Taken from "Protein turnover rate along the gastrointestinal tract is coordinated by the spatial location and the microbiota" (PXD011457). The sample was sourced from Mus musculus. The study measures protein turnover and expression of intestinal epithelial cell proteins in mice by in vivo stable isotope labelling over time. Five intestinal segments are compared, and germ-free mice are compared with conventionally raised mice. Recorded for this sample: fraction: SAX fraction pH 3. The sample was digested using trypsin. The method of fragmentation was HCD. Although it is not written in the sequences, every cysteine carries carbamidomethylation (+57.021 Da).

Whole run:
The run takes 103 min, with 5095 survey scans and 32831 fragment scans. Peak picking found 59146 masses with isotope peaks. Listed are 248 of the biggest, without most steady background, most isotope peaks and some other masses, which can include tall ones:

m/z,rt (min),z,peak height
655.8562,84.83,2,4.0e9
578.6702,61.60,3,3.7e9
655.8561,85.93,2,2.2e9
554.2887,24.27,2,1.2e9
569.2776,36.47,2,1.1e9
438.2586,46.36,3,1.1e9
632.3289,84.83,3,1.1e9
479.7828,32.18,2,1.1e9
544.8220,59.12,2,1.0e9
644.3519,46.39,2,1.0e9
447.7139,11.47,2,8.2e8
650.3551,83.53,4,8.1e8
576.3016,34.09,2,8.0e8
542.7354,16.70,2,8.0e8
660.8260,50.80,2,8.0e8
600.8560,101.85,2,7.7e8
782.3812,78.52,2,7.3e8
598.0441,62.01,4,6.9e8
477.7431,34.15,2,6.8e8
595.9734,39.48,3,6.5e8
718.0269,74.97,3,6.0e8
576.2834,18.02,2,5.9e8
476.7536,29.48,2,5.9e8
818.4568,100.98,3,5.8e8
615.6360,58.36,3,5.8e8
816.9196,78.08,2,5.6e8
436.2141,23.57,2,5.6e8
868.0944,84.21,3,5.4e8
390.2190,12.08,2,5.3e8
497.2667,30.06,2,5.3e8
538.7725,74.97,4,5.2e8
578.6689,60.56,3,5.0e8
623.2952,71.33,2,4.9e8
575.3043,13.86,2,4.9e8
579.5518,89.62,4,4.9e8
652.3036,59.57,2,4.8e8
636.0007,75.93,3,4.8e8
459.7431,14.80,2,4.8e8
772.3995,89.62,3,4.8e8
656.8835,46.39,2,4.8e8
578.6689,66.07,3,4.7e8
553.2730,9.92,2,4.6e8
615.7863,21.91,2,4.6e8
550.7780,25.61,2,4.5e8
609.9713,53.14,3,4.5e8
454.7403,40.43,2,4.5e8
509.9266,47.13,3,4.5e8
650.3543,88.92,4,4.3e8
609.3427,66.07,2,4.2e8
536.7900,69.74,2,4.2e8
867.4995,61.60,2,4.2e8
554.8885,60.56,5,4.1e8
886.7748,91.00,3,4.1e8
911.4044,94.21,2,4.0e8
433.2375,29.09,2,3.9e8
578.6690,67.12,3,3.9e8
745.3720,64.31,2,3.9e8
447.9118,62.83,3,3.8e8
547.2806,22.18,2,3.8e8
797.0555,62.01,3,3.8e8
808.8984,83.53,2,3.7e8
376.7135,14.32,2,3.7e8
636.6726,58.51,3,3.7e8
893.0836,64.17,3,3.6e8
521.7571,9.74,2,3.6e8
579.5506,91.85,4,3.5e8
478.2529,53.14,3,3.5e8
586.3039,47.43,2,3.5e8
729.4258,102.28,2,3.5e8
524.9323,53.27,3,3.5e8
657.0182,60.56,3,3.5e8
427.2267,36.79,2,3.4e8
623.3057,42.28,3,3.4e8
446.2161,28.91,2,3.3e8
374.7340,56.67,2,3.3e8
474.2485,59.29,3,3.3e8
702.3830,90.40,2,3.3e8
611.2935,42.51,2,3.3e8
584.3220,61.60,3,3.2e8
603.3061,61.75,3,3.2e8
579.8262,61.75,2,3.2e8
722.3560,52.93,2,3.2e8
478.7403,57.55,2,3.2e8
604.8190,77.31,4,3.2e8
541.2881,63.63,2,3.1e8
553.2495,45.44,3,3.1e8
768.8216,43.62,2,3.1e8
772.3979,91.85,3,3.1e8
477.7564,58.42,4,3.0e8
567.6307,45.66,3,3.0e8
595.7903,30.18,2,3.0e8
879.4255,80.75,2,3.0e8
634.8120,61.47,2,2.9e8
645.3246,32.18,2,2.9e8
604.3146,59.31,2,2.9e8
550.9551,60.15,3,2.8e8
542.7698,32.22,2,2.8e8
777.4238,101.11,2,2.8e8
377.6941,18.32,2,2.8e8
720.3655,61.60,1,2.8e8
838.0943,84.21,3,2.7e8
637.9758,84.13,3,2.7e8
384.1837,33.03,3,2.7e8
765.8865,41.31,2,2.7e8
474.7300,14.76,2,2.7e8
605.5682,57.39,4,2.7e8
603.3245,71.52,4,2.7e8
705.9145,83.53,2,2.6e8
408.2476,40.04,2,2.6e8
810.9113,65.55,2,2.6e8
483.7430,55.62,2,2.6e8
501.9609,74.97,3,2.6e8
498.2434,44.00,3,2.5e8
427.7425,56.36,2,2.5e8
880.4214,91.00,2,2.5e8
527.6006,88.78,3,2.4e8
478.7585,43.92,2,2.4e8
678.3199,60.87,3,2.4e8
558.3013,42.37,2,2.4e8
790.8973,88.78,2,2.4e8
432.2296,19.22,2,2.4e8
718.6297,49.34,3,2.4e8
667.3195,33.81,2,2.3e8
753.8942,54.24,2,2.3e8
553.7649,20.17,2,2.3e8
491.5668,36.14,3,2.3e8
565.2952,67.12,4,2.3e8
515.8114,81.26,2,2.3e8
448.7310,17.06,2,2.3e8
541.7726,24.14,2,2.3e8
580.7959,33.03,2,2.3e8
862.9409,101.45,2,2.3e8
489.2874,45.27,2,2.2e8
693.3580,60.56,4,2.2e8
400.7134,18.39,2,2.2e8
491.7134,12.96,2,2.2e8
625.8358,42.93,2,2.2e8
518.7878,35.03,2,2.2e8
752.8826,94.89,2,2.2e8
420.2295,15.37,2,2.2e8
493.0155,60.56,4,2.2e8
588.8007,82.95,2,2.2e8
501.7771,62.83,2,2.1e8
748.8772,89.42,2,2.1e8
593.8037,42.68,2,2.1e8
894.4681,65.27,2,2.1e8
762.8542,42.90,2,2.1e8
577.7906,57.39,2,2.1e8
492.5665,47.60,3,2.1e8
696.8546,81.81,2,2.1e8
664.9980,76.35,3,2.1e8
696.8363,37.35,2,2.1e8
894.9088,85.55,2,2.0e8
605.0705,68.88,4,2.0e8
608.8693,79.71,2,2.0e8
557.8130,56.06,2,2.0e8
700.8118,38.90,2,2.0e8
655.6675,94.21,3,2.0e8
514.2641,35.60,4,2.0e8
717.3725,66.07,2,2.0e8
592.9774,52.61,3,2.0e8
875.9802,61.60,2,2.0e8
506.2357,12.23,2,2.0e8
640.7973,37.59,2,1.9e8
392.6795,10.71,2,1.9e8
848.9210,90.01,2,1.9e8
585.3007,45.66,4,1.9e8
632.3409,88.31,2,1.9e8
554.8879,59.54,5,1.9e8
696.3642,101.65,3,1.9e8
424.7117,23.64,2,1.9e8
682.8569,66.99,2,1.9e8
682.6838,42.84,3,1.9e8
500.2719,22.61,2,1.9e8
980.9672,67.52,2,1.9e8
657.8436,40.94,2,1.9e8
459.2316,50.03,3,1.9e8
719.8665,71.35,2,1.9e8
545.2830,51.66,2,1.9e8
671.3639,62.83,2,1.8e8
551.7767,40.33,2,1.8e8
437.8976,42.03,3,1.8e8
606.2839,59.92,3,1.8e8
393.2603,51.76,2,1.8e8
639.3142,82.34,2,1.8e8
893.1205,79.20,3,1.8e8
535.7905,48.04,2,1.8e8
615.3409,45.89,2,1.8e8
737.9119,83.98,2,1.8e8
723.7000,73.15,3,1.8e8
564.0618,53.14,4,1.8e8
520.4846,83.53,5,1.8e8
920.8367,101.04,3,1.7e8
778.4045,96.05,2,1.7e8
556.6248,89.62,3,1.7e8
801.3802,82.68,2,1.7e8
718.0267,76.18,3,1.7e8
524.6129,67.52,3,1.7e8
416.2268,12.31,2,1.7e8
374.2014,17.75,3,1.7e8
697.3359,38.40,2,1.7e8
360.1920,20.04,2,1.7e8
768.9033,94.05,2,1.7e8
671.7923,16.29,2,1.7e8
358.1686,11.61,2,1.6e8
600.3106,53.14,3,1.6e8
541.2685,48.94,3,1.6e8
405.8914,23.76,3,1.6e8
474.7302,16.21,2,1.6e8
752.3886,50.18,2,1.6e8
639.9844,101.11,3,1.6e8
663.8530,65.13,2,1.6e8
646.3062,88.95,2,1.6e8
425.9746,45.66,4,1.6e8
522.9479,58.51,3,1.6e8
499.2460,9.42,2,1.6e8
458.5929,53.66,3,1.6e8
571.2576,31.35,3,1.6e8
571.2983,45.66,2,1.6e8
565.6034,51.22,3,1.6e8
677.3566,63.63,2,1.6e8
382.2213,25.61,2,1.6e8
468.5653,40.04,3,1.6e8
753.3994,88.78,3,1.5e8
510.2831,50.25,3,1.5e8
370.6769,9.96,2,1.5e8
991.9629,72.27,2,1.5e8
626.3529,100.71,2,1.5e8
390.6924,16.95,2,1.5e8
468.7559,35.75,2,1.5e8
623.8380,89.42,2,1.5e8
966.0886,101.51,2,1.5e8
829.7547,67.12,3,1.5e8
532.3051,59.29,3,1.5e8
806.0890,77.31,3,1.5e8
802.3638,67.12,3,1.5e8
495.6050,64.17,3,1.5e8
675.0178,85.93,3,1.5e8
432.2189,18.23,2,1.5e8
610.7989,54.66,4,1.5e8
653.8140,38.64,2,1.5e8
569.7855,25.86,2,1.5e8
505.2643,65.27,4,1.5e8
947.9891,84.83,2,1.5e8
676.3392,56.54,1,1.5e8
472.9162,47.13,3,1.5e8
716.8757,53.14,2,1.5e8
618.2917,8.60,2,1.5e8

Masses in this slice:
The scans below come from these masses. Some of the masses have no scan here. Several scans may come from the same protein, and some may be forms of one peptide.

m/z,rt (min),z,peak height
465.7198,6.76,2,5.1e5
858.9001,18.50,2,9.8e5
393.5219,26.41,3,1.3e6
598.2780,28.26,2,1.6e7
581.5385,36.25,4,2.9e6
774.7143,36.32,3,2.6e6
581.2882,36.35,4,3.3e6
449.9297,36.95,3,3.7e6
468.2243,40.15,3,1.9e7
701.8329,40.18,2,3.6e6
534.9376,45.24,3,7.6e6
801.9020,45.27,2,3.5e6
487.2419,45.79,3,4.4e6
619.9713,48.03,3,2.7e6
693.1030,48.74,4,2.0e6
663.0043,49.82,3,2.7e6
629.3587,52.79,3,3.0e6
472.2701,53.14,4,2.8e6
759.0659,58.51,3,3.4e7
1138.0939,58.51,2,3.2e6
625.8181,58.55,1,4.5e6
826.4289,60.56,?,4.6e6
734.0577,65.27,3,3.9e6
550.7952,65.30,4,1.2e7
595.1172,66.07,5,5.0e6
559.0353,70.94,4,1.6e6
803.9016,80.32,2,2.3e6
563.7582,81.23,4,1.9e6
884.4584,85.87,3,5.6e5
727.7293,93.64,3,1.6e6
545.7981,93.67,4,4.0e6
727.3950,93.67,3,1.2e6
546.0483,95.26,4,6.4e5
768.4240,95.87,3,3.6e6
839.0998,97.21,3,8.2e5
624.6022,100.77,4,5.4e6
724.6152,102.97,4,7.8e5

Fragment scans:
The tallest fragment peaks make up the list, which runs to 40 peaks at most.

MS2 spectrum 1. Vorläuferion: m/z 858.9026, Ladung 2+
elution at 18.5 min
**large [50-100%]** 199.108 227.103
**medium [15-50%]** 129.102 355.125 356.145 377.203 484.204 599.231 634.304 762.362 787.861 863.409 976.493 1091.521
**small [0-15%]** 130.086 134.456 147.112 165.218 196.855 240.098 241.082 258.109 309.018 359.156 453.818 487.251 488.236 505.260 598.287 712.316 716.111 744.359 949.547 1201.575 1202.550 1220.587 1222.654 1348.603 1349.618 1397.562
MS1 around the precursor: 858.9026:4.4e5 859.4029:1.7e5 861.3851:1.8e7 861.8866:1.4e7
Annotated peaks: y(1) at 147.112; y(3) at 377.203; y(4) at 505.260; y(5) at 634.304; y(6) at 762.362; y(7) at 863.409; y(8) at 976.493; y(9) at 1091.521; y(13)(2+) at 787.861; y(1)-H2O at 129.102; y(1)-NH3 at 130.086; y(4)-H2O at 487.251; y(4)-NH3 at 488.236; y(10)-H2O at 1201.575; y(10)-NH3 at 1202.550; internal PEE at 356.145; internal TQE at 359.156; internal PEEQ at 484.204; internal PEEQD at 599.231; internal PEEQDL at 712.316
Interpretation: AAPEEQDLTQEQTEK
Estimated confidence: 0.99

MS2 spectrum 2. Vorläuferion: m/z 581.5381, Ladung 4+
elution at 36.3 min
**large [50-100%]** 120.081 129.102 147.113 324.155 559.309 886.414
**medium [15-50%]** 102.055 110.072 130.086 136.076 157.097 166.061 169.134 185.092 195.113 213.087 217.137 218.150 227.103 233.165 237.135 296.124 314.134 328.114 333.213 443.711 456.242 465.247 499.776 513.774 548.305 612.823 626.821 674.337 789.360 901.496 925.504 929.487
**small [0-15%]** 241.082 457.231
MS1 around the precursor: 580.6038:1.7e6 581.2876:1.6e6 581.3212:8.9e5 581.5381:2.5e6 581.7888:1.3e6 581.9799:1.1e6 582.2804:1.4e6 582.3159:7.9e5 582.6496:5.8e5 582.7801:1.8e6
Annotated peaks: y(1) at 147.113; y(3) at 333.213; y(5) at 559.309; y(6) at 674.337; y(7) at 789.360; y(8) at 886.414; y(8)(2+) at 443.711; b(7) at 929.487; b(7)(2+) at 465.247; b(8)(2+) at 513.774; b(10)(2+) at 626.821; y(1)-H2O at 129.102; y(1)-NH3 at 130.086; b(7)-H2O(2+) at 456.242; a(1) at 102.055; a(7) at 901.496; internal PS-CO at 157.097; internal PS at 185.092; internal PP at 195.113; internal PD at 213.087; internal PE at 227.103; internal EPS-H2O at 296.124; internal EPS at 314.134; internal PPE at 324.155; internal PDD at 328.114
Interpretation: ERKLECLPPEPSPDDPESVK picked at isotope +1
Estimated confidence: 0.90

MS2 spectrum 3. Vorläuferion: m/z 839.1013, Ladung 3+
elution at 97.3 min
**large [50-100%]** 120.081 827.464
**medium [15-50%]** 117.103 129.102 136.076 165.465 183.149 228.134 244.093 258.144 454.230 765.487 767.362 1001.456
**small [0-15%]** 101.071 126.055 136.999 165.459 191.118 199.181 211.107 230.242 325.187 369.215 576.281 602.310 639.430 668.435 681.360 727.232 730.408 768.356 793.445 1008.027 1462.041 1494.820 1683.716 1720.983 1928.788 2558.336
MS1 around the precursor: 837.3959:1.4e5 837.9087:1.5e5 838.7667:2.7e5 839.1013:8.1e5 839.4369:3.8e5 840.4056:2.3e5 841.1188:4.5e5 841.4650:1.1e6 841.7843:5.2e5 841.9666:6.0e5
Annotated peaks: y(6) at 730.408; y(7) at 827.464; b(2) at 228.134; b(3) at 325.187; y(1)-H2O at 129.102; y(2)-NH3 at 258.144; b(2)-NH3 at 211.107; internal DQ at 244.093; internal PINE at 454.230; internal PINEVQ at 681.360; Q immonium at 101.071; F immonium at 120.081; Y immonium at 136.076
Interpretation: VQPPTIDQDYAIAFQPINEVQK picked at isotope +1
Estimated confidence: 0.60
Runners-up: something unlisted - 0.40

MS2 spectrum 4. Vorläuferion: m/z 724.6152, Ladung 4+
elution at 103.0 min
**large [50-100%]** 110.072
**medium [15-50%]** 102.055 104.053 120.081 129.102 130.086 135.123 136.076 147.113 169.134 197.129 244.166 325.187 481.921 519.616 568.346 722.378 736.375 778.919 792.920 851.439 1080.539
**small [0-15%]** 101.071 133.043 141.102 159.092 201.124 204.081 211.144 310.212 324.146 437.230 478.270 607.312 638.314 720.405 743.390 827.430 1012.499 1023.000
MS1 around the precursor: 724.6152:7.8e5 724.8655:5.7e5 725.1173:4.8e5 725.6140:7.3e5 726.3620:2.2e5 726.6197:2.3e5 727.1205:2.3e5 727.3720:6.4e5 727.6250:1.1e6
Annotated peaks: y(1) at 147.113; y(4) at 478.270; y(5) at 607.312; y(6) at 720.405; y(7) at 851.439; y(9) at 1080.539; b(11)(2+) at 638.314; b(13)(2+) at 736.375; b(14)(2+) at 792.920; b(18)(2+) at 1023.000; y(1)-H2O at 129.102; y(1)-NH3 at 130.086; internal PVI at 310.212; Q immonium at 101.071; E immonium at 102.055; M immonium at 104.053; C(cam) immonium at 133.043
Interpretation: MMIGRCNRAGKPVICATQMLESMIK
Estimated confidence: 0.90

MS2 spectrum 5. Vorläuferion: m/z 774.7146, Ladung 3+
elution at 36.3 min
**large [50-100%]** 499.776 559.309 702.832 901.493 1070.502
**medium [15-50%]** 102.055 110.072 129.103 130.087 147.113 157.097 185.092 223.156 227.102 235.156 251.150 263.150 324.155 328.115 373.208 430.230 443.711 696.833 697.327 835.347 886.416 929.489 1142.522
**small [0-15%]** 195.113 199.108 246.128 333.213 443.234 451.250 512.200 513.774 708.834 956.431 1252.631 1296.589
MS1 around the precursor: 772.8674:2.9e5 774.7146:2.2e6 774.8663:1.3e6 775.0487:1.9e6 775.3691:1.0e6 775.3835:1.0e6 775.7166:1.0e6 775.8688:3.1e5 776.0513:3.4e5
Annotated peaks: y(1) at 147.113; y(3) at 333.213; y(5) at 559.309; y(8) at 886.416; y(8)(2+) at 443.711; y(10) at 1070.502; y(12) at 1296.589; y(13)(2+) at 697.327; b(7) at 929.489; b(8)(2+) at 513.774; b(10) at 1252.631; y(1)-H2O at 129.103; y(1)-NH3 at 130.087; a(1) at 102.055; a(7) at 901.493; internal PPE at 324.155; internal PDD at 328.115; internal PSPDD at 512.200
Interpretation: ERKLECLPPEPSPDDPESVK
Estimated confidence: 0.90

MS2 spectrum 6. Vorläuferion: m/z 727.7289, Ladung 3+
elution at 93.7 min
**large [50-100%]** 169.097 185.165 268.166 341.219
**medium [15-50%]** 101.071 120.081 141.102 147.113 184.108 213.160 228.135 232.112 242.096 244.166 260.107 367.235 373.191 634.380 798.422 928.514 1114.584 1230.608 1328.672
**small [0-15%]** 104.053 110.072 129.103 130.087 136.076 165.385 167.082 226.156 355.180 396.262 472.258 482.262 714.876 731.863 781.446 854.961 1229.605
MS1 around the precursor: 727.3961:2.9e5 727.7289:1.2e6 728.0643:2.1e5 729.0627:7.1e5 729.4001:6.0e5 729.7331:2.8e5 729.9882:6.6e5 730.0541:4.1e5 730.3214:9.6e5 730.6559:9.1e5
Annotated peaks: y(1) at 147.113; y(2) at 244.166; y(5) at 634.380; y(6) at 781.446; y(7) at 928.514; y(9) at 1114.584; y(10) at 1229.605; y(11) at 1328.672; y(14)(2+) at 798.422; y(15)(2+) at 854.961; b(2) at 213.160; b(3) at 341.219; b(4) at 472.258; y(1)-H2O at 129.103; y(1)-NH3 at 130.087; y(2)-H2O at 226.156; a(2) at 185.165; internal PA-CO at 141.102; internal PA at 169.097; internal VQ at 228.135; internal QM-CO at 232.112; internal QM at 260.107; internal PAV at 268.166; internal PAVV at 367.235; internal QMI at 373.191; internal PAVVD at 482.262; Q immonium at 101.071; M immonium at 104.053; H immonium at 110.072; F immonium at 120.081; y(10) M+1 at 1230.608
Interpretation: LVQMIPAVVDGEFFPRHPK picked at isotope +1
Estimated confidence: 0.99

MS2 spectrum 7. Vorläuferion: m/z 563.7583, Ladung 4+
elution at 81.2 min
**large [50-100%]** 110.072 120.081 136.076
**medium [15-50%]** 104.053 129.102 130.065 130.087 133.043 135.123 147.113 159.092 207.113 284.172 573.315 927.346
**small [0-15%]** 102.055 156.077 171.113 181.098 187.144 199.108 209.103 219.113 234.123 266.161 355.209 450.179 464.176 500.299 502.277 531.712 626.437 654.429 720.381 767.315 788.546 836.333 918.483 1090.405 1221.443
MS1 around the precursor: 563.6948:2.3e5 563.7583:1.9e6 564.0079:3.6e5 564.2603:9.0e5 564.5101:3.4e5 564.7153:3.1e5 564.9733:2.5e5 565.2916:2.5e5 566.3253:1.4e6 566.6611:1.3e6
Annotated peaks: y(1) at 147.113; y(2) at 284.172; y(3) at 355.209; y(4) at 502.277; y(5) at 573.315; y(6) at 720.381; y(8) at 918.483; b(6) at 767.315; b(7) at 927.346; b(7)(2+) at 464.176; b(8) at 1090.405; b(9) at 1221.443; y(1)-H2O at 129.102; y(1)-NH3 at 130.087; y(2)-H2O at 266.161; a(1) at 133.043; internal PT-CO at 171.113; internal PT-H2O at 181.098; internal PT at 199.108; internal AH at 209.103; internal FA at 219.113; M immonium at 104.053; H immonium at 110.072; F immonium at 120.081; Y immonium at 136.076
Interpretation: CDARTYCYMLPTFAFAHK
Estimated confidence: 0.99

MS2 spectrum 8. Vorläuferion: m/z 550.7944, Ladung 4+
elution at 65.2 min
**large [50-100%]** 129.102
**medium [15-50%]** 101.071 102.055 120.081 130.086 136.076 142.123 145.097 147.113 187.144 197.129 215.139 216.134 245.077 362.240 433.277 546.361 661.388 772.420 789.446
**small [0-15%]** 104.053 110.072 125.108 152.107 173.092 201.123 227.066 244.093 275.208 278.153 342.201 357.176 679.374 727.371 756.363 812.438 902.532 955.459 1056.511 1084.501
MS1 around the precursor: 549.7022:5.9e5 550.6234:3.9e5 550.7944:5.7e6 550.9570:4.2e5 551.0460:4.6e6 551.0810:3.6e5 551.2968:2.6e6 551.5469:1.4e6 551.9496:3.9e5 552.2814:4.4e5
Annotated peaks: y(1) at 147.113; y(2) at 275.208; y(3) at 362.240; y(4) at 433.277; y(4)(3+) at 145.097; y(5) at 546.361; y(6) at 661.388; y(7) at 789.446; y(8) at 902.532; b(2) at 215.139; b(7) at 812.438; y(1)-H2O at 129.102; y(1)-NH3 at 130.086; y(7)-NH3 at 772.420; b(2)-H2O at 197.129; a(2) at 187.144; internal TA at 173.092; internal SK at 216.134; internal ED-H2O at 227.066; internal QD at 244.093; internal ED at 245.077; internal LQD at 357.176; Q immonium at 101.071; E immonium at 102.055
Interpretation: LTAQNRQLEDELQDLASKK
Estimated confidence: 0.99

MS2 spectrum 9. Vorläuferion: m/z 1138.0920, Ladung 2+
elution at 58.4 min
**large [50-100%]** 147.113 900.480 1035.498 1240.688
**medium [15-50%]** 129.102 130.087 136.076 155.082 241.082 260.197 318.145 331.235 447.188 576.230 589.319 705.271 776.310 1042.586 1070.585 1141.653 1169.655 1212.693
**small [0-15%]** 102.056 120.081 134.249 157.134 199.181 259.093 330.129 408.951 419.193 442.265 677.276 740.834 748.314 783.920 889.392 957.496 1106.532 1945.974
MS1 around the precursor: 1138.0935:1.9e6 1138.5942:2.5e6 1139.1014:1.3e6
Annotated peaks: y(1) at 147.113; y(2) at 260.197; y(3) at 331.235; y(5) at 589.319; y(9) at 1035.498; y(10) at 1106.532; b(8) at 900.480; b(9) at 957.496; b(10) at 1070.585; b(11) at 1169.655; b(12) at 1240.688; y(1)-H2O at 129.102; y(1)-NH3 at 130.087; y(4)-H2O at 442.265; a(2) at 199.181; a(10) at 1042.586; a(11) at 1141.653; a(12) at 1212.693; internal PG at 155.082; internal EE-H2O at 241.082; internal EE at 259.093; internal PGY at 318.145; internal EEA at 330.129; internal PGYE at 447.188; internal PGYEE at 576.230; internal PGYEEE at 705.271; E immonium at 102.056; Y immonium at 136.076
Interpretation: IISREVSDGIVAPGYEEEALK
Estimated confidence: 0.90

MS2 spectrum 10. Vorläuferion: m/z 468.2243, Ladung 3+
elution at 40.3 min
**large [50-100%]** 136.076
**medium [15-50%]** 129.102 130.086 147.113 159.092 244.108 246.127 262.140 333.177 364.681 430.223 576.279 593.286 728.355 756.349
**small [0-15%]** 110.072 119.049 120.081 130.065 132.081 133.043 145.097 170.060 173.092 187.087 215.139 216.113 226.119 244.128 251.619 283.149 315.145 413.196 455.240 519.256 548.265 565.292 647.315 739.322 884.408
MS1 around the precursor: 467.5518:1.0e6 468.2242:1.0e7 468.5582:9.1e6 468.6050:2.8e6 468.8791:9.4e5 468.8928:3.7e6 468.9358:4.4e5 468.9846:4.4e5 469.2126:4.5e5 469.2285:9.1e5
Annotated peaks: y(1) at 147.113; y(2) at 262.140; y(3) at 333.177; y(4) at 519.256; y(5) at 576.279; y(6) at 647.315; b(3) at 430.223; b(4) at 593.286; b(5) at 756.349; b(7) at 884.408; y(1)-H2O at 129.102; y(1)-NH3 at 130.086; y(2)-H2O at 244.128; y(4)-NH3(2+) at 251.619; b(3)-NH3 at 413.196; b(5)-NH3 at 739.322; a(1) at 133.043; a(2) at 246.127; a(4) at 565.292; a(5) at 728.355; internal GW-CO at 216.113; internal GW at 244.108; internal AGW at 315.145; Y immonium at 136.076; W immonium at 159.092
Interpretation: CLRYYAGWADK
Estimated confidence: 0.99

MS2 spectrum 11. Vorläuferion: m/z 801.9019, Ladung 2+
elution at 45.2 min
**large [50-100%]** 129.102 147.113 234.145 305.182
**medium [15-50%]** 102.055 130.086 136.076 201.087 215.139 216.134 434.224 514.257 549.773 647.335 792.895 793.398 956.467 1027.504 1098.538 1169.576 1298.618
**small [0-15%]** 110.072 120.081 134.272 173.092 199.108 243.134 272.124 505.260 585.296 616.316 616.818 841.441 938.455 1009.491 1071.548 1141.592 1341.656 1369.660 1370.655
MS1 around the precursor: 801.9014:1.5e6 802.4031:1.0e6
Annotated peaks: y(1) at 147.113; y(2) at 234.145; y(3) at 305.182; y(4) at 434.224; y(5) at 505.260; y(7) at 647.335; y(12)(2+) at 616.316; b(2) at 243.134; b(7) at 841.441; b(8) at 956.467; b(9) at 1027.504; b(9)(2+) at 514.257; b(10) at 1098.538; b(10)(2+) at 549.773; b(11) at 1169.576; b(11)(2+) at 585.296; b(12) at 1298.618; b(13) at 1369.660; y(1)-H2O at 129.102; y(1)-NH3 at 130.086; y(2)-H2O at 216.134; b(8)-H2O at 938.455; b(9)-H2O at 1009.491; a(1) at 102.055; a(2) at 215.139; a(13) at 1341.656; prec-H2O(2+) at 792.895; internal EA-CO at 173.092; internal EA at 201.087; internal AAE at 272.124; y(12)(2+) M+1 at 616.818; prec-H2O(2+) M+1 at 793.398
Interpretation: ELEARLEDAAAEASK
Estimated confidence: 0.99

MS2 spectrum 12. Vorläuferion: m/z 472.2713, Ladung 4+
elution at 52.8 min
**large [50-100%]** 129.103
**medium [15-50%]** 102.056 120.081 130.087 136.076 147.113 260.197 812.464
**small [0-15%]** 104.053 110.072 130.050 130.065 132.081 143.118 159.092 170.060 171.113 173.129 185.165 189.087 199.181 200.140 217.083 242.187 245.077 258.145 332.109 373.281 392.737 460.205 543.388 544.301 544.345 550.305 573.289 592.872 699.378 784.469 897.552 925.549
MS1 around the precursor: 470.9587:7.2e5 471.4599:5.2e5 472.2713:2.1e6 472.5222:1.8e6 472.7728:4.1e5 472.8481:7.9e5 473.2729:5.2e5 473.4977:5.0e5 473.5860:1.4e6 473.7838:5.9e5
Annotated peaks: y(1) at 147.113; y(2) at 260.197; y(3) at 373.281; y(5) at 543.388; y(10)(2+) at 544.345; y(11)(2+) at 592.872; b(2) at 242.187; b(5) at 573.289; y(1)-H2O at 129.103; y(1)-NH3 at 130.087; internal LSG at 258.145; internal SED at 332.109; internal KSED at 460.205; E immonium at 102.056
Interpretation: LKSEDEPTRSLSGLILK
Estimated confidence: 0.99

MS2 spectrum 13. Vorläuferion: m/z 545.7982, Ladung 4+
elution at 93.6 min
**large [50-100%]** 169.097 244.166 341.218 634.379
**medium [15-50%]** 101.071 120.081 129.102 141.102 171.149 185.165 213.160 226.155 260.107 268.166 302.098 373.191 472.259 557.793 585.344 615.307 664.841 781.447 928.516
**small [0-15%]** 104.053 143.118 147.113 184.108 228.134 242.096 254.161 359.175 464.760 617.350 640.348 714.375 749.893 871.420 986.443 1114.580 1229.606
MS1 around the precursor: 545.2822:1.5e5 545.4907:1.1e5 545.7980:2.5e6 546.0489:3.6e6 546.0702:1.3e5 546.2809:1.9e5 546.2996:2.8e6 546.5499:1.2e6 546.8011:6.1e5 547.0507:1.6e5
Annotated peaks: y(1) at 147.113; y(2) at 244.166; y(5) at 634.379; y(6) at 781.447; y(7) at 928.516; y(7)(2+) at 464.760; y(9) at 1114.580; y(9)(2+) at 557.793; y(10) at 1229.606; y(10)(2+) at 615.307; y(11)(2+) at 664.841; y(12)(2+) at 714.375; y(13)(2+) at 749.893; b(2) at 213.160; b(3) at 341.218; b(4) at 472.259; b(5) at 585.344; y(1)-H2O at 129.102; y(2)-H2O at 226.155; y(5)-NH3 at 617.350; a(2) at 185.165; internal PA-CO at 141.102; internal PA at 169.097; internal VQ at 228.134; internal PR at 254.161; internal QM at 260.107; internal PAV at 268.166; internal DGE at 302.098; internal VQM at 359.175; internal QMI at 373.191; Q immonium at 101.071; M immonium at 104.053; F immonium at 120.081
Interpretation: LVQMIPAVVDGEFFPRHPK
Estimated confidence: 0.99

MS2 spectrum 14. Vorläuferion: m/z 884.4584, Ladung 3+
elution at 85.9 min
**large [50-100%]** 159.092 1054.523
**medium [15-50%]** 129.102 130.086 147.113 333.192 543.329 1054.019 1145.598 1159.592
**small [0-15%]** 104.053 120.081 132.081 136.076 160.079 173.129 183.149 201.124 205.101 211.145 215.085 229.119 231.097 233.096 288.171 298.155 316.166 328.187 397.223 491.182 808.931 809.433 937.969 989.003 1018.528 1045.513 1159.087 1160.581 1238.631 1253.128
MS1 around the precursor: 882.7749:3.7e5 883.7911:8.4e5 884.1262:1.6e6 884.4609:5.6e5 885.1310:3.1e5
Annotated peaks: y(1) at 147.113; y(2) at 333.192; y(4) at 543.329; b(2) at 233.096; b(4) at 491.182; b(19)(2+) at 1054.019; b(21)(2+) at 1159.087; y(1)-H2O at 129.102; y(1)-NH3 at 130.086; y(2)-NH3 at 316.166; b(2)-H2O at 215.085; b(19)-NH3(2+) at 1045.513; a(2) at 205.101; internal SL-CO at 173.129; internal PL-CO at 183.149; internal SL at 201.124; internal PL at 211.145; internal LD at 229.119; internal TE at 231.097; internal PLW at 397.223; M immonium at 104.053; W immonium at 159.092; b(19)(2+) M+1 at 1054.523; b(21)(2+) M+1 at 1159.592
Interpretation: MTEELETLRSSSLGSRTLDPLWK picked at isotope +2
Estimated confidence: 0.60
Runners-up: something unlisted - 0.40

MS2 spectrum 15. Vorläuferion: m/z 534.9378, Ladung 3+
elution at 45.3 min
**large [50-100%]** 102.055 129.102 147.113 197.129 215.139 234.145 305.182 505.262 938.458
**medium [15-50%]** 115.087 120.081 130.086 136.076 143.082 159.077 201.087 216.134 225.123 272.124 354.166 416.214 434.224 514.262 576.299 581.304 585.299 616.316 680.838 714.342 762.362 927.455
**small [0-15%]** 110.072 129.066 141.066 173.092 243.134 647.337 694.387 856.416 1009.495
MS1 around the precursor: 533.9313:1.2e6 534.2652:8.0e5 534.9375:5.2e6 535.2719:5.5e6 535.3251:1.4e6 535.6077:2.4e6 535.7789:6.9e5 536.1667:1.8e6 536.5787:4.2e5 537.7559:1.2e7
Same neutral mass as scan 11, in a different charge state and at about the same time. The peaks in common include scan 11's b(11)(2+), y(1), y(2), y(3), y(4), y(5), y(7) and y(12)(2+).
Annotated peaks: y(1) at 147.113; y(2) at 234.145; y(3) at 305.182; y(4) at 434.224; y(5) at 505.262; y(6) at 576.299; y(7) at 647.337; y(8) at 762.362; y(12)(2+) at 616.316; y(13)(2+) at 680.838; b(2) at 243.134; b(11)(2+) at 585.299; y(1)-H2O at 129.102; y(1)-NH3 at 130.086; y(2)-H2O at 216.134; y(4)-H2O at 416.214; b(2)-H2O at 225.123; b(3)-H2O at 354.166; b(5)-H2O at 581.304; b(6)-H2O at 694.387; b(8)-H2O at 938.458; b(9)-H2O at 1009.495; a(1) at 102.055; a(2) at 215.139; internal AA-CO at 115.087; internal AS-H2O at 141.066; internal AA at 143.082; internal AS at 159.077; internal EA-CO at 173.092; internal EA at 201.087; internal AAE at 272.124; internal RLED at 514.262
Interpretation: ELEARLEDAAAEASK
Estimated confidence: 0.99

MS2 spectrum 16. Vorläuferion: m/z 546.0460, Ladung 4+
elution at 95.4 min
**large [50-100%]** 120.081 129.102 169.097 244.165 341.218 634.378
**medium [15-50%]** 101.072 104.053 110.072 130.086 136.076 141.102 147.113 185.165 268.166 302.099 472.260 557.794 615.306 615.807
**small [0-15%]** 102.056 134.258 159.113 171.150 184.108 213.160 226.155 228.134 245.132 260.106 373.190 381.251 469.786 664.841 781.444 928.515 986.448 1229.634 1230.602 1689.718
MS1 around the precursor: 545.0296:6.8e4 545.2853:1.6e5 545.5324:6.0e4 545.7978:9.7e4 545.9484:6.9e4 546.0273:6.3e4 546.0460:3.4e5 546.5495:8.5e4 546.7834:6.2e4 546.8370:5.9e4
Annotated peaks: y(1) at 147.113; y(2) at 244.165; y(5) at 634.378; y(6) at 781.444; y(7) at 928.515; y(9)(2+) at 557.794; y(10)(2+) at 615.306; y(11)(2+) at 664.841; b(2) at 213.160; b(3) at 341.218; b(4) at 472.260; y(1)-H2O at 129.102; y(1)-NH3 at 130.086; y(2)-H2O at 226.155; a(2) at 185.165; internal PA-CO at 141.102; internal PA at 169.097; internal VQ at 228.134; internal MI at 245.132; internal QM at 260.106; internal PAV at 268.166; internal DGE at 302.099; internal QMI at 373.190; internal IPAV at 381.251; Q immonium at 101.072; E immonium at 102.056; M immonium at 104.053; H immonium at 110.072; F immonium at 120.081; y(10)(2+) M+1 at 615.807
Interpretation: LVQMIPAVVDGEFFPRHPK picked at isotope +1
Estimated confidence: 0.99

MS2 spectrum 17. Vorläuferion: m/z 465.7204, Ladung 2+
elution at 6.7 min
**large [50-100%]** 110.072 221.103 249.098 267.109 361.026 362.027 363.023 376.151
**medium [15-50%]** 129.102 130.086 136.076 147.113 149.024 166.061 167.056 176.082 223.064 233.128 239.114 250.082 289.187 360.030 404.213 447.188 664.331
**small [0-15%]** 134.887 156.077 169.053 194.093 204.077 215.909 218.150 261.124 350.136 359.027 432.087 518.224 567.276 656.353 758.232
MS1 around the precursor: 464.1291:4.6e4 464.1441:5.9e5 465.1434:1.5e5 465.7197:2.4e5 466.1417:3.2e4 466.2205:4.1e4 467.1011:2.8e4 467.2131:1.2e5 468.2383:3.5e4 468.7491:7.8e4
Annotated peaks: y(1) at 147.113; y(2) at 218.150; y(3) at 289.187; y(4) at 404.213; y(5) at 567.276; y(6) at 664.331; b(2) at 267.109; y(1)-H2O at 129.102; y(1)-NH3 at 130.086; b(2)-H2O at 249.098; a(2) at 239.114; internal YDA at 350.136; internal PYD at 376.151; internal PYDA at 447.188; internal PYDAA at 518.224; H immonium at 110.072; Y immonium at 136.076
Interpretation: EHPYDAAK
Estimated confidence: 0.99

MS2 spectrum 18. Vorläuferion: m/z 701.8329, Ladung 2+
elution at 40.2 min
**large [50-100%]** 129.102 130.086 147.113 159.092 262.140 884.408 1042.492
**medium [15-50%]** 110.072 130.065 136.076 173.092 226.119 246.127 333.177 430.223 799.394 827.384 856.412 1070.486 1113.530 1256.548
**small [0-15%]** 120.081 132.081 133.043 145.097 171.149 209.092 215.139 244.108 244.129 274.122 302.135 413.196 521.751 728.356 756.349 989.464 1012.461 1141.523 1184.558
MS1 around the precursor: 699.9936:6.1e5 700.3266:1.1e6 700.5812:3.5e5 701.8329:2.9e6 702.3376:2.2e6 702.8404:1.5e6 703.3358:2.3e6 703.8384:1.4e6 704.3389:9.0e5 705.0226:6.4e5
The same neutral mass as scan 10, at another charge and at about the same time. The peaks in common include that scan's b(3), b(5), b(7), y(1), y(2) and y(3).
Annotated peaks: y(1) at 147.113; y(2) at 262.140; y(3) at 333.177; b(2) at 274.122; b(3) at 430.223; b(5) at 756.349; b(6) at 827.384; b(7) at 884.408; b(8) at 1070.486; b(9) at 1141.523; b(10) at 1256.548; y(1)-H2O at 129.102; y(1)-NH3 at 130.086; y(2)-H2O at 244.129; b(3)-NH3 at 413.196; a(1) at 133.043; a(2) at 246.127; a(5) at 728.356; a(6) at 799.394; a(7) at 856.412; a(8) at 1042.492; a(9) at 1113.530; internal GW at 244.108; Y immonium at 136.076; W immonium at 159.092
Interpretation: CLRYYAGWADK
Estimated confidence: 0.99

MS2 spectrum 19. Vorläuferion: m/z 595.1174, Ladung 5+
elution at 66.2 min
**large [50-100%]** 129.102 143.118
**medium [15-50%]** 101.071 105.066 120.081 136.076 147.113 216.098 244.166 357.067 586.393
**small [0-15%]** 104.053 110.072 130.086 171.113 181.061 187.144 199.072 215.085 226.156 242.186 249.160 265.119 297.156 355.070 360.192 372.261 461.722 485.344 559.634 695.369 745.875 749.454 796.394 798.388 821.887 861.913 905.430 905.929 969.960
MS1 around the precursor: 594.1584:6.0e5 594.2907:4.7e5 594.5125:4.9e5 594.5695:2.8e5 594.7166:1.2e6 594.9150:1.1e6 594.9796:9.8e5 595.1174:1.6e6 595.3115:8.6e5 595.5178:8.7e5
Annotated peaks: y(1) at 147.113; y(2) at 244.166; y(3) at 372.261; y(4) at 485.344; y(5) at 586.393; y(6) at 749.454; b(2) at 171.113; y(1)-H2O at 129.102; y(1)-NH3 at 130.086; y(2)-H2O at 226.156; a(2) at 143.118; internal SQ at 216.098; internal LK at 242.186; internal YT at 265.119; internal PAQ at 297.156; Q immonium at 101.071; M immonium at 104.053; H immonium at 110.072; Y immonium at 136.076
Interpretation: GISQMPLRYGMNPHQTPAQLYTLKPK picked at isotope +2
Estimated confidence: 0.90

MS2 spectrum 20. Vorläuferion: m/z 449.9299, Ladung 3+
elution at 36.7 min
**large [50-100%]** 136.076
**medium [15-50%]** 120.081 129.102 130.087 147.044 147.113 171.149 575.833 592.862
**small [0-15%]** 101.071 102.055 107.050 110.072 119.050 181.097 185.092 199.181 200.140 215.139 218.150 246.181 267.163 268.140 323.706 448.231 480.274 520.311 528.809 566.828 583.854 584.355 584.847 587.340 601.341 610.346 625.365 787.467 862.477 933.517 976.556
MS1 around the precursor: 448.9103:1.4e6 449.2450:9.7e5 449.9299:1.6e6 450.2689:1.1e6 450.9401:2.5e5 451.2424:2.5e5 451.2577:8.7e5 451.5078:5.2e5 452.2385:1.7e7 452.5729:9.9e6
Annotated peaks: y(1) at 147.113; y(6) at 787.467; y(9)(2+) at 592.862; b(3) at 448.231; b(7)(2+) at 480.274; b(9)(2+) at 601.341; y(1)-H2O at 129.102; y(1)-NH3 at 130.087; y(8)-NH3(2+) at 520.311; y(9)-H2O(2+) at 583.854; Q immonium at 101.071; E immonium at 102.055; Y immonium at 136.076
Interpretation: YQRILERLEK
Estimated confidence: 0.99

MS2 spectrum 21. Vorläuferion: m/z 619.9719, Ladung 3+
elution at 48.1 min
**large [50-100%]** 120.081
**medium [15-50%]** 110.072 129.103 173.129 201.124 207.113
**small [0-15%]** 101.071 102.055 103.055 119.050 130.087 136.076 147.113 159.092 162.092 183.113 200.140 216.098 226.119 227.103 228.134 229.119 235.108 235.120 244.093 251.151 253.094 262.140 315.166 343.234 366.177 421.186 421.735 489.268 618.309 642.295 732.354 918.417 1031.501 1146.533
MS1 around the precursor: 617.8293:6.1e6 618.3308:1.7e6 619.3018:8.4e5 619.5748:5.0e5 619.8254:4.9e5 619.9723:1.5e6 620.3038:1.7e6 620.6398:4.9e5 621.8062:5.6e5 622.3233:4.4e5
Annotated peaks: y(1) at 147.113; y(2) at 262.140; y(5) at 489.268; y(6) at 618.309; y(7) at 732.354; y(9) at 918.417; y(10) at 1031.501; y(11) at 1146.533; y(12)(2+) at 642.295; b(2) at 235.108; y(1)-H2O at 129.103; y(1)-NH3 at 130.087; a(2) at 207.113; internal QV-CO at 200.140; internal DI-CO at 201.124; internal SQ at 216.098; internal QV at 228.134; internal DI at 229.119; internal EN at 244.093; internal LH at 251.151; internal HD at 253.094; internal SQV at 315.166; internal LHD at 366.177; Q immonium at 101.071; E immonium at 102.055; H immonium at 110.072; F immonium at 120.081
Interpretation: FSQVLHDIGENEGGIDK
Estimated confidence: 0.99

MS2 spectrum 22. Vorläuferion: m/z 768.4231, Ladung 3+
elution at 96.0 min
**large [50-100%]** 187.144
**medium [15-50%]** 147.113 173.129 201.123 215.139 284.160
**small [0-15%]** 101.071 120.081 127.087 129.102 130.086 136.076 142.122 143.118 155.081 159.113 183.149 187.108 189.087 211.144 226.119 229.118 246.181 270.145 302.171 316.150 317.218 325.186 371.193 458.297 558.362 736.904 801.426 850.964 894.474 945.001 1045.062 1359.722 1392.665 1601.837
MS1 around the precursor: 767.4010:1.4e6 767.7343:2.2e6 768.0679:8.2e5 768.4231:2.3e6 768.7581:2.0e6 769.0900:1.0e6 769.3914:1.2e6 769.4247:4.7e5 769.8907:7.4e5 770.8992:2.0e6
Annotated peaks: y(1) at 147.113; y(2) at 246.181; y(3) at 317.218; y(3)(2+) at 159.113; y(5) at 558.362; y(12) at 1359.722; y(13)(2+) at 736.904; y(14) at 1601.837; y(14)(2+) at 801.426; y(15)(2+) at 850.964; y(16)(2+) at 894.474; y(17)(2+) at 945.001; y(19)(2+) at 1045.062; b(2) at 215.139; b(3) at 302.171; y(1)-H2O at 129.102; y(1)-NH3 at 130.086; b(3)-H2O at 284.160; a(2) at 187.144; internal LS-CO at 173.129; internal SV at 187.108; internal TS at 189.087; internal LS at 201.123; internal VE at 229.118; internal SVE at 316.150; Q immonium at 101.071
Interpretation: TLSLTSVELSENSLRDLQAVK
Estimated confidence: 0.99

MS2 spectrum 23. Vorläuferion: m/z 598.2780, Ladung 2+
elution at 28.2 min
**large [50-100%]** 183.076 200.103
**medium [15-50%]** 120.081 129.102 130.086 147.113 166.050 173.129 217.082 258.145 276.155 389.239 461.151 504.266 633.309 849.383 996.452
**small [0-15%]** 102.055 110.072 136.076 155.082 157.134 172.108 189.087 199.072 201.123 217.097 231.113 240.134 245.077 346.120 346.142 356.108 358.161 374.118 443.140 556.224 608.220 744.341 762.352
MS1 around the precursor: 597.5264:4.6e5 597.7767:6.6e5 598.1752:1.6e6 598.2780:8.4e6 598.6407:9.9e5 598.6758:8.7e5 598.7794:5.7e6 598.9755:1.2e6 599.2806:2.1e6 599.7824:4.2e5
Annotated peaks: y(1) at 147.113; y(2) at 276.155; y(3) at 389.239; y(4) at 504.266; y(5) at 633.309; y(6) at 762.352; y(7) at 849.383; y(8) at 996.452; b(2) at 200.103; y(1)-H2O at 129.102; y(1)-NH3 at 130.086; y(2)-H2O at 258.145; y(6)-H2O at 744.341; b(2)-NH3 at 183.076; a(2) at 172.108; internal SE-CO at 189.087; internal SE-H2O at 199.072; internal SE at 217.082; internal ED at 245.077; internal EED-H2O at 356.108; internal EDL at 358.161; internal EED at 374.118; internal SEED at 461.151; E immonium at 102.055; F immonium at 120.081
Interpretation: AQFSEEDLEK
Estimated confidence: 0.99

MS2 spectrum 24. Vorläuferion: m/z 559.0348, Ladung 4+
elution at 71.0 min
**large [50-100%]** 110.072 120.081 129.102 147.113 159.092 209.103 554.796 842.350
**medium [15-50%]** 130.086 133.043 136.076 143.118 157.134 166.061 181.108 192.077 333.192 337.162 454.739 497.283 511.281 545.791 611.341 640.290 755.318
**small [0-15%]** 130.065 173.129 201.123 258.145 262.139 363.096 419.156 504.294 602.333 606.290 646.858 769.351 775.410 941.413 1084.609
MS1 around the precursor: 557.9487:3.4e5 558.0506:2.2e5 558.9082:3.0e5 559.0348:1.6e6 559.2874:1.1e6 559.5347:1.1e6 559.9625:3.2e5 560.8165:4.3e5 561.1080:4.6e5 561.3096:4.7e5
Annotated peaks: y(1) at 147.113; y(2) at 333.192; y(4) at 640.290; y(5) at 755.318; y(6) at 842.350; y(7) at 941.413; b(2) at 209.103; b(3) at 337.162; b(8)(2+) at 454.739; b(9)(2+) at 511.281; b(10)(2+) at 554.796; b(11)(2+) at 611.341; b(12)(2+) at 646.858; y(1)-H2O at 129.102; y(1)-NH3 at 130.086; b(10)-H2O(2+) at 545.791; b(11)-H2O(2+) at 602.333; a(2) at 181.108; internal VT-CO at 173.129; internal VT at 201.123; internal AVS at 258.145; internal SDC at 363.096; H immonium at 110.072; F immonium at 120.081; C(cam) immonium at 133.043; W immonium at 159.092
Interpretation: AHQVTTRNLSLAVSDCFWK
Estimated confidence: 0.99

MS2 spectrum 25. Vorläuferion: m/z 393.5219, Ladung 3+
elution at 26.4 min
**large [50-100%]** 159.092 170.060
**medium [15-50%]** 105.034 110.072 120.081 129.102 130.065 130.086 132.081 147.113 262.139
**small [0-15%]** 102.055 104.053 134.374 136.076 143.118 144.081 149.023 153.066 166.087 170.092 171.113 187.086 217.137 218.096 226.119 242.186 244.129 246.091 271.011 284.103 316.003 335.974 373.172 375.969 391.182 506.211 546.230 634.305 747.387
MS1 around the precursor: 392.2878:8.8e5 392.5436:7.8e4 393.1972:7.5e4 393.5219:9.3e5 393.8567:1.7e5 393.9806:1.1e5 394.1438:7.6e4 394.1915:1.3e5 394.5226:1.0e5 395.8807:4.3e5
Annotated peaks: y(1) at 147.113; y(2) at 262.139; y(3) at 391.182; y(4) at 506.211; y(5) at 634.305; y(6) at 747.387; y(1)-H2O at 129.102; y(1)-NH3 at 130.086; y(2)-H2O at 244.129; y(3)-H2O at 373.172; y(3)-H2O(2+) at 187.086; b(2)-NH3 at 284.103; E immonium at 102.055; M immonium at 104.053; W immonium at 159.092
Interpretation: WNMLKDEDK
Estimated confidence: 0.99

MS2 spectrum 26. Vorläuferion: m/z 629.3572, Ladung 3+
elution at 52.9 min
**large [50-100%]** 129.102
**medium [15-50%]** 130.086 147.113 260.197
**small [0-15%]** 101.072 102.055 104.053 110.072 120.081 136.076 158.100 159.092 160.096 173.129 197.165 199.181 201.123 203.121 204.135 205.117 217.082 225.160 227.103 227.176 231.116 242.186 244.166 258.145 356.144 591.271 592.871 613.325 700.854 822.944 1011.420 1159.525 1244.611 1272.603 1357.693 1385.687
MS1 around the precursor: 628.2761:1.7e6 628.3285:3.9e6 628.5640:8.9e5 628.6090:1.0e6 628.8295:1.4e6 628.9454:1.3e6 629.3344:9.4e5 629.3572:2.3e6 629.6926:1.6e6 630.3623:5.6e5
Same neutral mass as scan 12, in a different charge state and at about the same time. The peaks in common include scan 12's b(2), y(1), y(2) and y(11)(2+).
Annotated peaks: y(1) at 147.113; y(2) at 260.197; y(11)(2+) at 592.871; y(15)(2+) at 822.944; b(2) at 242.186; b(13)(2+) at 700.854; y(1)-H2O at 129.102; y(1)-NH3 at 130.086; b(2)-NH3 at 225.160; internal LSG at 258.145; E immonium at 102.055
Interpretation: LKSEDEPTRSLSGLILK
Estimated confidence: 0.90

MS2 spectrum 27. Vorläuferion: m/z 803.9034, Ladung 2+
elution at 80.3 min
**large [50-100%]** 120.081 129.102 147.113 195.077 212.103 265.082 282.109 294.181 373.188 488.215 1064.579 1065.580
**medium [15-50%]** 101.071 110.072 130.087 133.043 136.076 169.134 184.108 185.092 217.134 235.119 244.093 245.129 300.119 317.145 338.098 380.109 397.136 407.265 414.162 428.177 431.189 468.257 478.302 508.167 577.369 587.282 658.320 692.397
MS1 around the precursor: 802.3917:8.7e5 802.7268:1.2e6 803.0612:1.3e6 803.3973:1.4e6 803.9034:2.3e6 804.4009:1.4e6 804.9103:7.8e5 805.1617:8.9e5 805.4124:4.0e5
Annotated peaks: y(1) at 147.113; y(2) at 294.181; y(3) at 407.265; y(4) at 478.302; y(5) at 577.369; y(6) at 692.397; y(9) at 1064.579; b(2) at 212.103; b(4) at 414.162; y(1)-H2O at 129.102; y(1)-NH3 at 130.087; b(2)-NH3 at 195.077; b(3)-NH3 at 282.109; b(4)-NH3 at 397.136; a(2) at 184.108; internal PS at 185.092; internal PF-CO at 217.134; internal DQ at 244.093; internal PF at 245.129; internal PSD at 300.119; internal QPF at 373.188; internal PSDQ at 428.177; internal DQPF at 488.215; internal PFQDV at 587.282; internal PFQDVA at 658.320; Q immonium at 101.071; F immonium at 120.081; y(9) M+1 at 1065.580
Interpretation: NPSDQPFQDVALFK picked at isotope +1
Estimated confidence: 0.99

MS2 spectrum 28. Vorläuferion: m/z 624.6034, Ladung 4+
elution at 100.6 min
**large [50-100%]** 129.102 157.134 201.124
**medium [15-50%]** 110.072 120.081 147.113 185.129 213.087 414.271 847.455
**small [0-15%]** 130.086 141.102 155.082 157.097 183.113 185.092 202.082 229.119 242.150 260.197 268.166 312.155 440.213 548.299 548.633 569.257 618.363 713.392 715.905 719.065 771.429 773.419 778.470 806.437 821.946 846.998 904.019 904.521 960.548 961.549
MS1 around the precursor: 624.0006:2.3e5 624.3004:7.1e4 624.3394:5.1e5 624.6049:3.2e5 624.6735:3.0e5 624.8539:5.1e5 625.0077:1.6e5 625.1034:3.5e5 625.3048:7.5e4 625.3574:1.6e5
Annotated peaks: y(1) at 147.113; y(2) at 260.197; y(4) at 414.271; y(13)(2+) at 778.470; y(14)(2+) at 846.998; y(15)(2+) at 904.019; y(18)(3+) at 719.065; b(2) at 185.129; b(3) at 242.150; y(1)-H2O at 129.102; y(1)-NH3 at 130.086; a(2) at 157.134; internal PG at 155.082; internal GV at 157.097; internal SN at 202.082; internal PGL at 268.166; H immonium at 110.072; F immonium at 120.081; y(15)(2+) M+1 at 904.521
Interpretation: ALGVSNFNHFQIERLLNKPGLK
Estimated confidence: 0.90

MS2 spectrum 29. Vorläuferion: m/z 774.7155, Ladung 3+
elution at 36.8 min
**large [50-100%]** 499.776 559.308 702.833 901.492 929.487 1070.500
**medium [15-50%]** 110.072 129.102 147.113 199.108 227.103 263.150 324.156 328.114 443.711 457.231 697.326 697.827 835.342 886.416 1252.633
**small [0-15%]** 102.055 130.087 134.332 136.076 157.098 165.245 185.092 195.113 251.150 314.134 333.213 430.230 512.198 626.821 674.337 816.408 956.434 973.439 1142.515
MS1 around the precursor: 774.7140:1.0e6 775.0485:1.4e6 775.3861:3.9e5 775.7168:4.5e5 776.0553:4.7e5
Same precursor as scan 5. The peaks in common include scan 5's b(10), y(1), y(3), y(5), y(8), y(8)(2+), y(10) and y(13)(2+).
Annotated peaks: y(1) at 147.113; y(3) at 333.213; y(5) at 559.308; y(6) at 674.337; y(8) at 886.416; y(8)(2+) at 443.711; y(9) at 973.439; y(10) at 1070.500; y(13)(2+) at 697.326; b(6) at 816.408; b(7) at 929.487; b(10) at 1252.633; b(10)(2+) at 626.821; y(1)-H2O at 129.102; y(1)-NH3 at 130.087; a(1) at 102.055; a(7) at 901.492; internal PS-CO at 157.098; internal PS at 185.092; internal PP at 195.113; internal PE-CO at 199.108; internal PE at 227.103; internal EPS at 314.134; internal PPE at 324.156; internal PDD at 328.114; internal PSPDD at 512.198; y(13)(2+) M+1 at 697.827
Interpretation: ERKLECLPPEPSPDDPESVK
Estimated confidence: 0.90

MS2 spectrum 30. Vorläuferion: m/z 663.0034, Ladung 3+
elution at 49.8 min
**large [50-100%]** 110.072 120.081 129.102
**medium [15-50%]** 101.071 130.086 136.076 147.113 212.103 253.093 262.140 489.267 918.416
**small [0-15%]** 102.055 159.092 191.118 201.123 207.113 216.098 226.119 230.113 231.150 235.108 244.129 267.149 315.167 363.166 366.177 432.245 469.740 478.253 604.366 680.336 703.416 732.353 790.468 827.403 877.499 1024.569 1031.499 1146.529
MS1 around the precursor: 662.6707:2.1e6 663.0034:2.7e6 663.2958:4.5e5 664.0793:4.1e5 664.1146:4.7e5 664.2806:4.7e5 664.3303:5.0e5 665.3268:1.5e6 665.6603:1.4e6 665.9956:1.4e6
Annotated peaks: y(1) at 147.113; y(2) at 262.140; y(4) at 432.245; y(5) at 489.267; y(7) at 732.353; y(9) at 918.416; y(10) at 1031.499; y(11) at 1146.529; b(6) at 703.416; b(8)(2+) at 478.253; y(1)-H2O at 129.102; y(1)-NH3 at 130.086; y(2)-H2O at 244.129; b(8)-NH3(2+) at 469.740; internal FS-CO at 207.113; internal SQ at 216.098; internal FS at 235.108; internal HD at 253.093; internal SQV at 315.167; internal FSQ at 363.166; internal LHD at 366.177; Q immonium at 101.071; E immonium at 102.055; H immonium at 110.072; F immonium at 120.081
Interpretation: KFSQVLHDIGENEGGIDK picked at isotope +1
Estimated confidence: 0.99

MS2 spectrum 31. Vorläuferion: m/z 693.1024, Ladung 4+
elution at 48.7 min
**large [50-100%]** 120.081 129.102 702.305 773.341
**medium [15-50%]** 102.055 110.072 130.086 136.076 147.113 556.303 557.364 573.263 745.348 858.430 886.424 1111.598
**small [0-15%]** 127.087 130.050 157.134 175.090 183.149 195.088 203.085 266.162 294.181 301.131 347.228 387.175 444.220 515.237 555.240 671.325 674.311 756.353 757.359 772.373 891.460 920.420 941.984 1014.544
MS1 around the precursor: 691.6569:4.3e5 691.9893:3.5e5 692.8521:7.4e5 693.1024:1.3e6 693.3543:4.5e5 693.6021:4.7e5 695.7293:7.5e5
Annotated peaks: no assignments
Interpretation: no confident match

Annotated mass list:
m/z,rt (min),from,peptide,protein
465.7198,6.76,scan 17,EHPYDAAK,Atp6v1f
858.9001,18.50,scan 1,AAPEEQDLTQEQTEK,Faf2
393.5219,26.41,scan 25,WNMLKDEDK,Tnpo1
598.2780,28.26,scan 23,AQFSEEDLEK,Nlrp6
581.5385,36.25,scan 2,ERKLECLPPEPSPDDPESVK picked at isotope +1,Faf2
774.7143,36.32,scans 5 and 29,ERKLECLPPEPSPDDPESVK,Faf2
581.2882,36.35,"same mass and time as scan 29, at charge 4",ERKLECLPPEPSPDDPESVK,Faf2
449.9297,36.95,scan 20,YQRILERLEK,Opa1
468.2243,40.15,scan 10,CLRYYAGWADK,Aldh2
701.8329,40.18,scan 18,CLRYYAGWADK,Aldh2
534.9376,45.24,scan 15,ELEARLEDAAAEASK,Cdc42bpb
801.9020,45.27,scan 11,ELEARLEDAAAEASK,Cdc42bpb
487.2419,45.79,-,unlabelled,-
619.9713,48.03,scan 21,FSQVLHDIGENEGGIDK,Gbe1
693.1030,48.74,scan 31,unlabelled,-
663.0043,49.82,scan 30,KFSQVLHDIGENEGGIDK picked at isotope +1,Gbe1
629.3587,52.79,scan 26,LKSEDEPTRSLSGLILK,Tnpo1 (or a close relative)
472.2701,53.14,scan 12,LKSEDEPTRSLSGLILK,Tnpo1 (or a close relative)
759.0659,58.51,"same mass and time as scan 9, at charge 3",IISREVSDGIVAPGYEEEALK,Atic
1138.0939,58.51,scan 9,IISREVSDGIVAPGYEEEALK,Atic
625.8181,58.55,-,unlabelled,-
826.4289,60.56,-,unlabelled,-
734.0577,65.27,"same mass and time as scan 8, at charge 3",LTAQNRQLEDELQDLASKK,Cdc42bpb
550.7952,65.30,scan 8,LTAQNRQLEDELQDLASKK,Cdc42bpb
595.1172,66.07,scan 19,GISQMPLRYGMNPHQTPAQLYTLKPK picked at isotope +2,Atic
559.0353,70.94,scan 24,AHQVTTRNLSLAVSDCFWK,Opa1
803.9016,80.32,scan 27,NPSDQPFQDVALFK picked at isotope +1,Naip2
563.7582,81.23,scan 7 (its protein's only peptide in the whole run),CDARTYCYMLPTFAFAHK,Pus1 (rests on one peptide)
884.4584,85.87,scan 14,MTEELETLRSSSLGSRTLDPLWK picked at isotope +2 (uncertain),"Cdc42bpb, if the peptide is right"
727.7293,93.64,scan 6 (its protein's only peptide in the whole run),LVQMIPAVVDGEFFPRHPK picked at isotope +1,Ces2b (rests on one peptide)
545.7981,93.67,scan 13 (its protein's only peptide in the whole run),LVQMIPAVVDGEFFPRHPK,Ces2b (rests on one peptide)
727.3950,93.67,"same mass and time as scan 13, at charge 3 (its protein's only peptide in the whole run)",LVQMIPAVVDGEFFPRHPK,Ces2b (rests on one peptide)
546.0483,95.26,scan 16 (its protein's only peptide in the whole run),LVQMIPAVVDGEFFPRHPK picked at isotope +1,Ces2b (rests on one peptide)
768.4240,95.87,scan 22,TLSLTSVELSENSLRDLQAVK,Nlrp6
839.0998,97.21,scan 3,VQPPTIDQDYAIAFQPINEVQK picked at isotope +1 (uncertain),"Naip2, if the peptide is right"
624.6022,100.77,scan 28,ALGVSNFNHFQIERLLNKPGLK,Akr1b8
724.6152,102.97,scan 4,MMIGRCNRAGKPVICATQMLESMIK,Pkm

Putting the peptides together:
- Scans 1, 2, 5 and 29: 2 peptides of FAS-associated factor 2 (Faf2, Q3TDN2). These scans cover residues 2-16 and 344-363 of its 445 residues.
- Scans 8, 11 and 15: 2 peptides of Serine/threonine-protein kinase MRCK beta (Cdc42bpb, Q7TT50). These scans cover residues 628-642 and 790-808 of its 1713 residues. Scan 14 may belong here too.
- Scans 9 and 19: 2 peptides of Bifunctional purine biosynthesis protein ATIC (Atic, Q9CWJ9). These scans cover residues 200-225 and 332-352 of its 592 residues.
- Scans 12, 25 and 26: 2 peptides of Transportin-1 (Tnpo1, Q8BFY9). These scans cover residues 65-81 and 581-589 of its 898 residues. 1 of the peptides could also come from a close relative.
- Scans 20 and 24: 2 peptides of Dynamin-like GTPase OPA1, mitochondrial (Opa1, P58281). These scans cover residues 229-238 and 536-554 of its 960 residues.
- Scans 21 and 30: 2 peptides of 1,4-alpha-glucan-branching enzyme (Gbe1, Q9D6Y9). These scans cover residues 51-68 of its 702 residues.
- Scans 22 and 23: 2 peptides of NACHT, LRR and PYD domains-containing protein 6 (Nlrp6, Q91WS2). These scans cover residues 456-465 and 837-857 of its 869 residues.